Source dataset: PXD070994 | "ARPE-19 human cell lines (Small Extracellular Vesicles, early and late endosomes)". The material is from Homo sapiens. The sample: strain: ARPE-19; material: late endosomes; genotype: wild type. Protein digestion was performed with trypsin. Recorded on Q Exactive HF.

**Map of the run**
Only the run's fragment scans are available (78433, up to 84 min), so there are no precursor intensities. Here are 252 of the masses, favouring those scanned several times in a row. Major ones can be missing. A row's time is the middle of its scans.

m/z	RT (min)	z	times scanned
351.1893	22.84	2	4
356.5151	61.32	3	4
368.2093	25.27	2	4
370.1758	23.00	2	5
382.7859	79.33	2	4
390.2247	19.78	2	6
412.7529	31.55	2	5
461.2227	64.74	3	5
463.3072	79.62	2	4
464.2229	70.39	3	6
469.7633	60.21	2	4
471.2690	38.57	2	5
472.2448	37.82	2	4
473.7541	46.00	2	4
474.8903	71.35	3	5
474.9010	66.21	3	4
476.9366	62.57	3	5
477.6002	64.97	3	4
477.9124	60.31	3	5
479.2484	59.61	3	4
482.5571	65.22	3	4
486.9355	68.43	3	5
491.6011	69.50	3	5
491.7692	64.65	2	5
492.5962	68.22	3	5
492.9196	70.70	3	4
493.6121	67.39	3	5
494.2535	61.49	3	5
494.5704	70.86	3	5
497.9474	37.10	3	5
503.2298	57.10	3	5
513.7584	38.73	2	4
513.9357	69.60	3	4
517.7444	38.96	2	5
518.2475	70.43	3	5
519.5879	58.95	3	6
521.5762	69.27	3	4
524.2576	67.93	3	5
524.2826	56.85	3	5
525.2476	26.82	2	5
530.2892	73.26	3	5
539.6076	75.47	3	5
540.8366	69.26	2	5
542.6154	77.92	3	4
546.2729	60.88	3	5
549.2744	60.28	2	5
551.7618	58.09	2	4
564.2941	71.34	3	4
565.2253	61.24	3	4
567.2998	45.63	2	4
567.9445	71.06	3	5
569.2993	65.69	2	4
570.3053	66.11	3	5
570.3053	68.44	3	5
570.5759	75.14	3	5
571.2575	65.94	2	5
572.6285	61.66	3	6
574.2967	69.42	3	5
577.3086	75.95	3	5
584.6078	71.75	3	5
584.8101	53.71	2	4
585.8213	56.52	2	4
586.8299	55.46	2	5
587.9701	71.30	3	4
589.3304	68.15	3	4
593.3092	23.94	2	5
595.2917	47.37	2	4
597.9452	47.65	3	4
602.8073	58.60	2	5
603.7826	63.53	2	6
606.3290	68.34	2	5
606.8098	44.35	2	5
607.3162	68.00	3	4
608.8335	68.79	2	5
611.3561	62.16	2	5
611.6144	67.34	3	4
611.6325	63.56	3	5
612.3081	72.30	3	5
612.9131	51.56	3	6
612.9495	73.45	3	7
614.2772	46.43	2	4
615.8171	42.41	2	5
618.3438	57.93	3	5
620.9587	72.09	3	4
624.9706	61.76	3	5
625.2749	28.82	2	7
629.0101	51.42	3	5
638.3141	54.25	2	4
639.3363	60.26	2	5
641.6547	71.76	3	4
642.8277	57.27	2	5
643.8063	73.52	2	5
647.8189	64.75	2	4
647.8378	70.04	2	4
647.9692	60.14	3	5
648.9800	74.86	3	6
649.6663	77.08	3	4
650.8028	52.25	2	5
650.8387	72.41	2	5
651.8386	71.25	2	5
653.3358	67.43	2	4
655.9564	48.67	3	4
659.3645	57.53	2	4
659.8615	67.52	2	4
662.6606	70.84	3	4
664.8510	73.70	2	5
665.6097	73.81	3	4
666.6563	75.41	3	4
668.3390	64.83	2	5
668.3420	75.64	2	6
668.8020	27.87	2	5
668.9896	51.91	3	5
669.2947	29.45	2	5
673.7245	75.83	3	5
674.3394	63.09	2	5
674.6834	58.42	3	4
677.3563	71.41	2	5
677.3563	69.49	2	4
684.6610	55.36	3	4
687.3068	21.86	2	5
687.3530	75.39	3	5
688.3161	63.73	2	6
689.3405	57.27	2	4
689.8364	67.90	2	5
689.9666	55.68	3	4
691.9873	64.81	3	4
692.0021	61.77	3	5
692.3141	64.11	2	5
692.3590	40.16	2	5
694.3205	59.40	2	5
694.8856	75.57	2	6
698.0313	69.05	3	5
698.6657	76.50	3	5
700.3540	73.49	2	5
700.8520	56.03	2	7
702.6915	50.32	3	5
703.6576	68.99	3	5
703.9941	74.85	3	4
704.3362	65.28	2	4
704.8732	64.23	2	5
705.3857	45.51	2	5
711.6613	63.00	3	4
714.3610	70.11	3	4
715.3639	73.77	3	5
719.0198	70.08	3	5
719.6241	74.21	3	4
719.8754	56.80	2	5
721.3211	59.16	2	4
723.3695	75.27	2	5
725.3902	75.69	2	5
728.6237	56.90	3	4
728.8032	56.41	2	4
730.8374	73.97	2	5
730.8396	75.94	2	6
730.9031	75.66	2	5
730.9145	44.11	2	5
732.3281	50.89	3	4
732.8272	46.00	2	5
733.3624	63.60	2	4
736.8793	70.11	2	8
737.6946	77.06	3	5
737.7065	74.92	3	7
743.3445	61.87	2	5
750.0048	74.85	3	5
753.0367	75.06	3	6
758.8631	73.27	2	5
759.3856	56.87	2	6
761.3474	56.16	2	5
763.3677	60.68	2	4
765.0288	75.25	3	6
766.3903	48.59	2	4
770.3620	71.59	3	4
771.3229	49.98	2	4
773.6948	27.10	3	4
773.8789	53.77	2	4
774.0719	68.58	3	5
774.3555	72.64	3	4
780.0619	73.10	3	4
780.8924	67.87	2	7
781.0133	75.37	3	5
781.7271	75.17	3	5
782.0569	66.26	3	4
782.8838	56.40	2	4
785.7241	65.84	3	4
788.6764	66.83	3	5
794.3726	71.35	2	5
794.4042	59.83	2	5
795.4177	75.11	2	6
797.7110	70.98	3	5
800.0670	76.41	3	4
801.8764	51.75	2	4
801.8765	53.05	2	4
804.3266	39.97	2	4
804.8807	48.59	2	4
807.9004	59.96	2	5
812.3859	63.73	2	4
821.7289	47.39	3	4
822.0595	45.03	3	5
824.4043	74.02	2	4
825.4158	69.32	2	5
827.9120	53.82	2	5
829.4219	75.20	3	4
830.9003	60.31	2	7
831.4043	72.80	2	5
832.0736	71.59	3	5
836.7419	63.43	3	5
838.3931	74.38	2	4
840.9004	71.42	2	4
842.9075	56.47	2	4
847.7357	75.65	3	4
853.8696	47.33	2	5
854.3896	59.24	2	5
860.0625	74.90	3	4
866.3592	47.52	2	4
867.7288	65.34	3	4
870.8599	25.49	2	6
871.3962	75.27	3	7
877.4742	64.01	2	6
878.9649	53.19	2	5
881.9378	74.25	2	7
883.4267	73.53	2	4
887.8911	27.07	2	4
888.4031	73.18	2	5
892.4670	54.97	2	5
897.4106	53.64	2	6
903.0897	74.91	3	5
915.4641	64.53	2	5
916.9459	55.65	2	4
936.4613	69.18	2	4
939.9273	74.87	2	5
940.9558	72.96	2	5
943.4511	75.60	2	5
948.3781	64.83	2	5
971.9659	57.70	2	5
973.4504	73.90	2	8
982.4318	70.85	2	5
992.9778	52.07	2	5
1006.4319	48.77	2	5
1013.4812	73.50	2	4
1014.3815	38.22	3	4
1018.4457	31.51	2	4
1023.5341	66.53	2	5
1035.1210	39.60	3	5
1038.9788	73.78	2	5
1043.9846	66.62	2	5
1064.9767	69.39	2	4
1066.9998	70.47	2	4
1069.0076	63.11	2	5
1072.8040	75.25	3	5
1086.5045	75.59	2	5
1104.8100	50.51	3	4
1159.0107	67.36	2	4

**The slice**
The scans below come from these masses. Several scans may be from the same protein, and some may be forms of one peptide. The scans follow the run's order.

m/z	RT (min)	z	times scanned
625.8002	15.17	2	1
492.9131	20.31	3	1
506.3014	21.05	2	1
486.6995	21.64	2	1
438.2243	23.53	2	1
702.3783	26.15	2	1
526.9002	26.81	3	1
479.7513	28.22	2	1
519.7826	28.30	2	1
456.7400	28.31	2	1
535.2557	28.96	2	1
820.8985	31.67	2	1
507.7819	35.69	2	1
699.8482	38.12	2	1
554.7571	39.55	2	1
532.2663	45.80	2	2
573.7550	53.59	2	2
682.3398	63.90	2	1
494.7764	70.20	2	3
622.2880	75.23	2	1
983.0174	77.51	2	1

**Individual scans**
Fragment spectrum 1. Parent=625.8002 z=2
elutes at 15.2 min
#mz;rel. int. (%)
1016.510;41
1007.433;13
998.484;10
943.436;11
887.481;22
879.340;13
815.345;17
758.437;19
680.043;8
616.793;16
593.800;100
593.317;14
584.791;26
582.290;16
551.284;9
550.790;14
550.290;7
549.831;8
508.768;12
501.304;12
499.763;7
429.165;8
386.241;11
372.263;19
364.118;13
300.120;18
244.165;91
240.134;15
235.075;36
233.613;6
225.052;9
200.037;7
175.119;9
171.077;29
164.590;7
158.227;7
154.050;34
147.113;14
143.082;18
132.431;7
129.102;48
Best hit: SM[Oxidation]EEEKEKPK [very strong, 99%]
Assigned peaks: 129.10 is y1-H2O, 147.11 is y1, 171.08 is b2-CH4SO, 235.08 is b2, 244.17 is y2, 300.12 is b3-CH4SO, 364.12 is b3, 372.26 is y3, 386.24 is internal-KEK, 499.76 is y8-H2O 2+, 501.30 is y4, 508.77 is y8 2+, 582.29 is y9 2+, 593.80 is p-CH4SO 2+, 616.79 is p-H2O 2+, 758.44 is y6, 815.35 is b7-CH4SO, 879.34 is b7, 887.48 is y7, 943.44 is b8-CH4SO, 1007.43 is b8, 1016.51 is y8

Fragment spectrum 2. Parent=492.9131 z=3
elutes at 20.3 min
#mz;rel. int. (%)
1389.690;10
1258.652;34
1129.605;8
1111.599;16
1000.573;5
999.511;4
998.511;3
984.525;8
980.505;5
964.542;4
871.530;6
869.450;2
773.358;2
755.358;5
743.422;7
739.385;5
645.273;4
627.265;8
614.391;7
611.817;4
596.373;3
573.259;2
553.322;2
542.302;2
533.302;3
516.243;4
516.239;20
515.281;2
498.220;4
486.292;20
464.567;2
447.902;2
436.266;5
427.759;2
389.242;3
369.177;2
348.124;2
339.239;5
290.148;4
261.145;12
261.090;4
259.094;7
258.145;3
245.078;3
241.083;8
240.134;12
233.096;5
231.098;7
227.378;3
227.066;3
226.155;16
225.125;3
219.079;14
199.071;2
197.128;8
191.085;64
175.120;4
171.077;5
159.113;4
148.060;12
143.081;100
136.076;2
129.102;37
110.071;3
Best hit: SMEEEKEKPKLE [very strong, 99%]
Assigned peaks: 148.06 is y1, 191.09 is a2, 219.08 is b2, 261.15 is y2, 339.24 is internal-PKL, 348.12 is b3, 389.24 is y3, 427.76 is y7-NH3 2+, 436.27 is y7 2+, 486.29 is y4, 515.28 is internal-EKEK, 596.37 is y5-H2O, 614.39 is y5, 743.42 is y6, 871.53 is y7, 1000.57 is y8, 1111.60 is y9-H2O, 1129.61 is y9, 1258.65 is y10, 1389.69 is y11

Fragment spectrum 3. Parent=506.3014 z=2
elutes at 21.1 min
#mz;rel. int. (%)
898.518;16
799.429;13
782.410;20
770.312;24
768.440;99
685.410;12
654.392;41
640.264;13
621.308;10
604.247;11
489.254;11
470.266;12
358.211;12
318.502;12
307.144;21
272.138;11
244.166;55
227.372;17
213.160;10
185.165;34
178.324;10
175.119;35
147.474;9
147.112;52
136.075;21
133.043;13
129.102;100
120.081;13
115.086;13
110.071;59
Best hit: IVLRGDNPK [very strong, 99%]
Assigned peaks: 129.10 is y1-H2O, 147.11 is y1, 185.17 is a2, 213.16 is b2, 244.17 is y2, 358.21 is y3, 654.39 is b6, 768.44 is b7, 782.41 is y7-NH3, 799.43 is y7, 898.52 is y8

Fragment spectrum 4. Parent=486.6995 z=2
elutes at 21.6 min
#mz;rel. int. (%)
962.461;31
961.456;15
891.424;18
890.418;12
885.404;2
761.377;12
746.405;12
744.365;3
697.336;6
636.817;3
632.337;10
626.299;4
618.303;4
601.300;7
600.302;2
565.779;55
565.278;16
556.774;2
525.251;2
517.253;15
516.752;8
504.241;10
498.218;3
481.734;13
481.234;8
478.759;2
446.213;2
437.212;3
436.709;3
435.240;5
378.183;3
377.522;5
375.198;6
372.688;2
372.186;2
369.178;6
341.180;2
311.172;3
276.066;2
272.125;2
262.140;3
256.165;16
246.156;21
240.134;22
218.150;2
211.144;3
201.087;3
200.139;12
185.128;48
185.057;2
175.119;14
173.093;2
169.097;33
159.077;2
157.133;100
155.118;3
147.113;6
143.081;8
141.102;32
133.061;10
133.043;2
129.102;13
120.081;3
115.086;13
Best hit: DC[Carbamidomethyl]ATFC[Carbamidomethyl]AK [strong, 90%]
Assigned peaks: 120.08 is F immonium, 129.10 is y1-H2O, 133.04 is C(cam) immonium, 147.11 is y1, 200.14 is y2-H2O, 218.15 is y2, 276.07 is b2, 378.18 is y3, 525.25 is y4, 626.30 is y5, 697.34 is y6
Probable co-eluting peptide: ALAAPAAEEKEEAR, 3+, precursor 485.92. Ions: 175.12 is y1, 185.13 is b2, 246.16 is y2, 256.17 is b3, 375.20 is y3, 504.24 is y4, 632.34 is y5, 761.38 is y6, 961.46 is y8

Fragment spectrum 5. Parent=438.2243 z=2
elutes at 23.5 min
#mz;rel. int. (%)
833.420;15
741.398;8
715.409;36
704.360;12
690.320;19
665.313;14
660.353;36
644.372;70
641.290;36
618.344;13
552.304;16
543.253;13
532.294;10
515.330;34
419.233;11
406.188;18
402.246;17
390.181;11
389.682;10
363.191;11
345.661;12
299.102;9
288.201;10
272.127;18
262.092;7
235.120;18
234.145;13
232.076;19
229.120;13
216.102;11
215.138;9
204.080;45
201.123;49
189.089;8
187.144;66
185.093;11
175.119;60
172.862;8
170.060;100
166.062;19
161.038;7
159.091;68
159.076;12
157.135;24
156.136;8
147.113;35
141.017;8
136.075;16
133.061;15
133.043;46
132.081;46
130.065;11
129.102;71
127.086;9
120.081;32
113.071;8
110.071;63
Best hit: C[Carbamidomethyl]AELQVR [very strong, 99%]
Assigned peaks: 133.04 is a1, 175.12 is y1, 204.08 is a2, 232.08 is b2, 402.25 is y3, 515.33 is y4, 644.37 is y5, 715.41 is y6

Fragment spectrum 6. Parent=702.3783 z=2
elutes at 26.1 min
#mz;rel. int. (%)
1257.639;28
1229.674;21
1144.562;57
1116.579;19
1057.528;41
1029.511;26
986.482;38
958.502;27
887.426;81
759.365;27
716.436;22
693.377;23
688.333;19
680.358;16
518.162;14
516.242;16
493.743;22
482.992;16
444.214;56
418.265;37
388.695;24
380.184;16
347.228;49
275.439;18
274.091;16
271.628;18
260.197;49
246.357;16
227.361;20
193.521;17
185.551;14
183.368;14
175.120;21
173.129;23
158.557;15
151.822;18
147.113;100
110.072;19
Best hit: TREETAAQVASLK [very strong, 99%]
Assigned peaks: 147.11 is y1, 260.20 is y2, 347.23 is y3, 380.18 is b7 2+, 418.27 is y4, 444.21 is b8 2+, 493.74 is b9 2+, 516.24 is b4, 688.33 is b6, 693.38 is p-H2O 2+, 716.44 is y7, 759.37 is b7, 887.43 is b8, 986.48 is b9, 1057.53 is b10, 1144.56 is b11, 1257.64 is b12

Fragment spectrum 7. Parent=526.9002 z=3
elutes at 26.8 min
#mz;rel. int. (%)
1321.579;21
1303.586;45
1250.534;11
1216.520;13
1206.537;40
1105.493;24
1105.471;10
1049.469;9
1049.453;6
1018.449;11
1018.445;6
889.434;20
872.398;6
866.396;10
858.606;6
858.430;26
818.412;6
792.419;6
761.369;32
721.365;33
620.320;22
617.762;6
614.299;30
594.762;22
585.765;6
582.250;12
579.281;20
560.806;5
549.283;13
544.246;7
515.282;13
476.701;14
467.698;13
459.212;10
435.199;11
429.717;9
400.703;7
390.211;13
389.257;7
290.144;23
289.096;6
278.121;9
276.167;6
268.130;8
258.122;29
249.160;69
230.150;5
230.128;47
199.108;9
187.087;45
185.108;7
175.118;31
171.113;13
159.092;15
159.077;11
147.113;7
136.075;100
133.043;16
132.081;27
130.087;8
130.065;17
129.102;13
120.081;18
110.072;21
Best hit: AWASNC[Carbamidomethyl]QFSHNTR [very strong, 99%]
Assigned peaks: 110.07 is H immonium, 120.08 is F immonium, 133.04 is C(cam) immonium, 159.09 is W immonium, 175.12 is y1, 230.13 is a2, 258.12 is b2, 276.17 is y2, 390.21 is y3, 582.25 is y9 2+, 614.30 is y5, 761.37 is y6, 872.40 is y7-NH3, 889.43 is y7, 1049.45 is y8, 1250.53 is y10, 1303.59 is y11-H2O, 1321.58 is y11
Probable co-eluting peptide: LYPTSC[Carbamidomethyl]HTAC[Carbamidomethyl]TLR, 3+, precursor 527.25. Ions: 549.28 is y4, 620.32 is y5, 721.37 is y6, 858.43 is y7, 1018.45 is y8, 1105.49 is y9, 1206.54 is y10

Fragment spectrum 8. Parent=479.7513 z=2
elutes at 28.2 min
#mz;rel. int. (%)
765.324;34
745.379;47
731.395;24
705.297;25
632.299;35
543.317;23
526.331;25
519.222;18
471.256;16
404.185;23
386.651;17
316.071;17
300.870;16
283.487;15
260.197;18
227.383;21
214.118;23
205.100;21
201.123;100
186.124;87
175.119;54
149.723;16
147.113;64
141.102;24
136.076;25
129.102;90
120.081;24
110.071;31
Best hit: NVLLDNDR [very strong, 99%]
Assigned peaks: 175.12 is y1, 186.12 is a2, 214.12 is b2, 404.19 is y3, 519.22 is y4, 632.30 is y5, 745.38 is y6

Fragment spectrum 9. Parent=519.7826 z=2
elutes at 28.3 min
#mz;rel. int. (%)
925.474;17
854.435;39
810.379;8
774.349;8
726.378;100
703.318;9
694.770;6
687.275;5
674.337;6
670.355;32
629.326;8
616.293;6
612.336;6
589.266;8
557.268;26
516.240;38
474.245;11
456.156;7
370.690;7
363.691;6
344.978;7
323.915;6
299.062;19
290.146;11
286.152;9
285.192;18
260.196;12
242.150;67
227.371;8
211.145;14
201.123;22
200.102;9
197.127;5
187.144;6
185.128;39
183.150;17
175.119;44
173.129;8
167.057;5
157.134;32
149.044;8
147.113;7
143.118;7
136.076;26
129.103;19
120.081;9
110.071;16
Best hit: LAGAPLPEDR [very strong, 99%]
Assigned peaks: 157.13 is a2, 175.12 is y1, 183.15 is internal-PL-CO, 185.13 is b2, 200.10 is internal-AGA, 211.15 is internal-PL, 242.15 is b3, 290.15 is y2, 363.69 is y6 2+, 516.24 is y4, 629.33 is y5, 726.38 is y6, 854.44 is y8, 925.47 is y9

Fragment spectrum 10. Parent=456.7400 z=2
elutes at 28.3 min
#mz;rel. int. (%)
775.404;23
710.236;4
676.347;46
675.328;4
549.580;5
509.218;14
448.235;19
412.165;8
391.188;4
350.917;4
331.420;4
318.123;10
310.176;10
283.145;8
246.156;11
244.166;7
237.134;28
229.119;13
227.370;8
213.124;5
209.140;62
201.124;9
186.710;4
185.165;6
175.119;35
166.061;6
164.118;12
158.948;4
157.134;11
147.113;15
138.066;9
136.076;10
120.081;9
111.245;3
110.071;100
Best hit: HVLDLC[Carbamidomethyl]R [strong, 95%]
Assigned peaks: 110.07 is H immonium, 175.12 is y1, 201.12 is internal-LD-CO, 209.14 is a2, 229.12 is internal-LD, 237.13 is b2, 318.12 is y2-NH3, 448.24 is y3, 676.35 is y5, 775.40 is y6

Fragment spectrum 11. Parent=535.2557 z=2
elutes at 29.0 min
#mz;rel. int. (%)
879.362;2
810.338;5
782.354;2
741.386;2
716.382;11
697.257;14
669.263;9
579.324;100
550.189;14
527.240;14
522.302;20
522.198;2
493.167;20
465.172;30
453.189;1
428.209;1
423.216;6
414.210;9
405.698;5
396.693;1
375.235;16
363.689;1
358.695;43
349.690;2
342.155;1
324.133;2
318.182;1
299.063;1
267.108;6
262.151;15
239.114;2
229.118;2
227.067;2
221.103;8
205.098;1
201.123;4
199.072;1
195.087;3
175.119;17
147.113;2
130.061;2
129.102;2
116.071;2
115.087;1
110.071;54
Best hit: unidentified

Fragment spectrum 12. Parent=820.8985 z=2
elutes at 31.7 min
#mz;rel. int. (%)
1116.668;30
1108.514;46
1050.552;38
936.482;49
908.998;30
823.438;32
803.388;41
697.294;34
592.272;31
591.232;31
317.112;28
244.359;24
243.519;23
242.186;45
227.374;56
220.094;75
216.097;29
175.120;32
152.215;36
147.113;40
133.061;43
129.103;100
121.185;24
Best hit: no peptide assigned

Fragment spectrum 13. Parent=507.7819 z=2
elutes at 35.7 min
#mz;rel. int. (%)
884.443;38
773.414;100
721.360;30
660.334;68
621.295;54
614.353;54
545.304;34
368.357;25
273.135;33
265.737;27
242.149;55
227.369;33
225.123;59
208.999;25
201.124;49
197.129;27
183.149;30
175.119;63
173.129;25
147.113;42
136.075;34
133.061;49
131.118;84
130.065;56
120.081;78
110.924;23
Best hit: LQIDEQLR [strong, 90%]
Assigned peaks: 175.12 is y1, 225.12 is b2-NH3, 242.15 is b2, 545.30 is y4, 660.33 is y5, 773.41 is y6, 884.44 is y7-NH3

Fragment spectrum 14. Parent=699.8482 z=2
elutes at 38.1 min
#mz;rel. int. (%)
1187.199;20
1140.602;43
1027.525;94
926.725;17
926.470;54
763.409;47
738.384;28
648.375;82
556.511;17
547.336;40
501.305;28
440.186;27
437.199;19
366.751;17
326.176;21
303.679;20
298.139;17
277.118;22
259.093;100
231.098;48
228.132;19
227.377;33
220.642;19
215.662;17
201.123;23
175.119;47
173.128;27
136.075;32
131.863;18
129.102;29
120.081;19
Best hit: EEITYDTPFKR [very strong, 99%]
Assigned peaks: 120.08 is F immonium, 136.08 is Y immonium, 175.12 is y1, 231.10 is a2, 259.09 is b2, 547.34 is y4, 648.38 is y5, 763.41 is y6, 926.47 is y7, 1027.53 is y8, 1140.60 is y9

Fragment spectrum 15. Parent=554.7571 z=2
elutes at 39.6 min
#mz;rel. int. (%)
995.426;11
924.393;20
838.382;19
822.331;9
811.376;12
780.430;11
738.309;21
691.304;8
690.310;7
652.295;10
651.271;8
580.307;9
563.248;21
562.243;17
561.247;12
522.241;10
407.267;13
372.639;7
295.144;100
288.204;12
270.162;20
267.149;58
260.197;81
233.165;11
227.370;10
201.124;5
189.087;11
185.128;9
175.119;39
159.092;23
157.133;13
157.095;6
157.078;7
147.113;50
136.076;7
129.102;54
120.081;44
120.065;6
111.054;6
Best hit: LAWSESMER [very strong, 99%]
Assigned peaks: 157.13 is a2, 159.09 is W immonium, 175.12 is y1, 185.13 is b2, 522.24 is y4, 651.27 is y5, 738.31 is y6, 924.39 is y7, 995.43 is y8

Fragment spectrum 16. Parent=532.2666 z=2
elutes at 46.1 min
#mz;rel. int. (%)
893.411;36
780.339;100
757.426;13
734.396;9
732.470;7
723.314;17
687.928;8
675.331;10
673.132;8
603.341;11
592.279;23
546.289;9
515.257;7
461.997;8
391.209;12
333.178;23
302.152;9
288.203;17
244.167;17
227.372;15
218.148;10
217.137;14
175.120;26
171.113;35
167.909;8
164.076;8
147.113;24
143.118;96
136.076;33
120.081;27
Best hit: GLLGMC[Carbamidomethyl]VGEK [very strong, 99%]
Assigned peaks: 143.12 is a2, 147.11 is y1, 171.11 is b2, 302.15 is internal-LGM, 333.18 is y3, 592.28 is y5, 723.31 is y6, 780.34 is y7, 893.41 is y8

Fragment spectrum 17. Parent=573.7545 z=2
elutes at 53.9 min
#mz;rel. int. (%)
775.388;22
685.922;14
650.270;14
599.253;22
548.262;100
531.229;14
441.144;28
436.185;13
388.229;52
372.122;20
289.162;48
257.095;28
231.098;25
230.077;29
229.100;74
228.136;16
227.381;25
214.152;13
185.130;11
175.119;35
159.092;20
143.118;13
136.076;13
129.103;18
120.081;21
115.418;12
Best hit: C[Pyro-carbamidomethyl]LDNLC[Carbamidomethyl]VNR [moderate, 75%]
Assigned peaks: 175.12 is y1, 228.14 is internal-NL, 229.10 is a2, 230.08 is internal-DN, 257.10 is b2, 289.16 is y2, 372.12 is b3, 388.23 is y3, 531.23 is y4-NH3, 548.26 is y4, 599.25 is b5, 775.39 is y6

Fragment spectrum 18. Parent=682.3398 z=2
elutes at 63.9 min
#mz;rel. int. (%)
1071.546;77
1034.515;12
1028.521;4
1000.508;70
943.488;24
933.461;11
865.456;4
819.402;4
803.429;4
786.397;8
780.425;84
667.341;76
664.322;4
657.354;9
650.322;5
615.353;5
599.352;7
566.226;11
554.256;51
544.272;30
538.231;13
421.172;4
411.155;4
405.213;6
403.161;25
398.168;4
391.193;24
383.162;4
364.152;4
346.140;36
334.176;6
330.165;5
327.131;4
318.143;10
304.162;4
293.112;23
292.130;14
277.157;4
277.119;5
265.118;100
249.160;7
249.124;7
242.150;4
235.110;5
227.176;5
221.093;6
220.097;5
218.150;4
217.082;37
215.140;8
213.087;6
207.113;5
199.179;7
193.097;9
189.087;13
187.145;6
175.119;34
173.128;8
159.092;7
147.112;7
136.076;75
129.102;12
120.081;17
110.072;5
Best hit: no reliable match
Seems to contain ions of: EYAGYLLYSER, 2+, precursor 682.33. Ions: 175.12 is y1, 293.11 is b2, 304.16 is y2, 364.15 is b3, 391.19 is y3, 421.17 is b4, 554.26 is y4, 667.34 is y5, 780.43 is y6, 943.49 is y7, 1000.51 is y8, 1071.55 is y9

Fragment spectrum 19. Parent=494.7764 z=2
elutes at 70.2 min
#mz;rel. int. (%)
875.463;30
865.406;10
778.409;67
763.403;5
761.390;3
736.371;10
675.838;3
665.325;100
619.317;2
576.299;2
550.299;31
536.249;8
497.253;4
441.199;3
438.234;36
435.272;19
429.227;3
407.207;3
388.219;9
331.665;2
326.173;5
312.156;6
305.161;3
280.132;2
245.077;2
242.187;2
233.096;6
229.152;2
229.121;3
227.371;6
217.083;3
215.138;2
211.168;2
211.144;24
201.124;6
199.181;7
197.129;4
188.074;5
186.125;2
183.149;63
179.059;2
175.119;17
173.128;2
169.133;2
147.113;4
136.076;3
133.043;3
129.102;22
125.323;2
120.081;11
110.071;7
Best hit: none found

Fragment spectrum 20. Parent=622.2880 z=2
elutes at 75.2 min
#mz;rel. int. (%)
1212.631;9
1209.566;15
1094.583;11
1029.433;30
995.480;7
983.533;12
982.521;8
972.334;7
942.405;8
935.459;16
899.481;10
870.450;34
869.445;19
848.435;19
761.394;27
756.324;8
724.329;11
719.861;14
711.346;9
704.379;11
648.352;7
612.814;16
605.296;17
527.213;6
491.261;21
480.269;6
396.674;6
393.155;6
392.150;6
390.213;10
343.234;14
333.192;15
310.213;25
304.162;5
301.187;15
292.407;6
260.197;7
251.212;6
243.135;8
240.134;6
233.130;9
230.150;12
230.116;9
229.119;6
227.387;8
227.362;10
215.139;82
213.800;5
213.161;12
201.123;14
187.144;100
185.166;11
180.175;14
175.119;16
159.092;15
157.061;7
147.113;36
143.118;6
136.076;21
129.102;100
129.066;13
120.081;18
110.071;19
Best hit: TLSSMEDFWK [very strong, 99%]
Assigned peaks: 120.08 is F immonium, 129.10 is y1-H2O, 147.11 is y1, 159.09 is W immonium, 187.14 is a2, 215.14 is b2, 333.19 is y2, 724.33 is y5, 942.41 is y7, 1029.43 is y8

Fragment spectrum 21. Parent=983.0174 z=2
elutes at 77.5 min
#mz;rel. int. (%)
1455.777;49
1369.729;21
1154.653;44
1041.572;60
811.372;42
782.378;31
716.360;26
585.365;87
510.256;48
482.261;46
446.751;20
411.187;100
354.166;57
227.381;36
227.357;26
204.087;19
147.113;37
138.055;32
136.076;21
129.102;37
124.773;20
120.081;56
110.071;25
Best hit: [Gln->pyro-Glu]-QELGVSDVLGYVHPDLLK [strong, 90%]
Assigned peaks: 110.07 is H immonium, 129.10 is y1-H2O, 136.08 is Y immonium, 147.11 is y1, 354.17 is b3, 411.19 is b4, 482.26 is a5, 510.26 is b5, 585.37 is y5, 1041.57 is y9, 1154.65 is y10, 1455.78 is y13

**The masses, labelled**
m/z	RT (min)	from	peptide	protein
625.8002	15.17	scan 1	SM[Oxidation]EEEKEKPK	AIG1
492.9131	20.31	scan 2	SMEEEKEKPKLE	AIG1
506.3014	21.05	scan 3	IVLRGDNPK	SPCS3
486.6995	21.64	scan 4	DC[Carbamidomethyl]ATFC[Carbamidomethyl]AK	CUX1
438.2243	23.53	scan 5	C[Carbamidomethyl]AELQVR	CUX1
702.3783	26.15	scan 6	TREETAAQVASLK	PKD2
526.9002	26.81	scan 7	AWASNC[Carbamidomethyl]QFSHNTR	GLIPR1
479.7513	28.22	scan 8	NVLLDNDR	TYK2
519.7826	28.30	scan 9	LAGAPLPEDR	STS
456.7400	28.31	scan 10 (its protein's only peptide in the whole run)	HVLDLC[Carbamidomethyl]R	EXTL3 (rests on one peptide)
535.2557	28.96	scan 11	unknown	-
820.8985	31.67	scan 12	unknown	-
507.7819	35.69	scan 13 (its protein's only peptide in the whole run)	LQIDEQLR	FXR1 (or a close relative) (rests on one peptide)
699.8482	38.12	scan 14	EEITYDTPFKR	LGALS8
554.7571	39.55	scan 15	LAWSESMER	CUX1
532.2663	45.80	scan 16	GLLGMC[Carbamidomethyl]VGEK	FKBP9
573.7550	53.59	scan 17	C[Pyro-carbamidomethyl]LDNLC[Carbamidomethyl]VNR (uncertain)	GLIPR1, if the peptide is right
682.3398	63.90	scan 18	unknown	-
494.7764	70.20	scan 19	unknown	-
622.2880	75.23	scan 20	TLSSMEDFWK	PKD2
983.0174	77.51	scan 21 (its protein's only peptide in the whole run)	[Gln->pyro-Glu]-QELGVSDVLGYVHPDLLK	TMEM127 (rests on one peptide)

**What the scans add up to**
- Scans 1 and 2: 2 peptides of Androgen-induced gene 1 protein (AIG1, Q9NVV5). These scans cover residues 227-238 of its 238 residues.
- Scans 4, 5 and 15: 3 peptides of Protein CASP (CUX1, Q13948). These scans cover residues 421-427 and 639-655 of its 678 residues.
- Scans 6 and 20: 2 peptides of Polycystin-2 (PKD2, Q13563). These scans cover residues 272-281 and 398-410 of its 968 residues.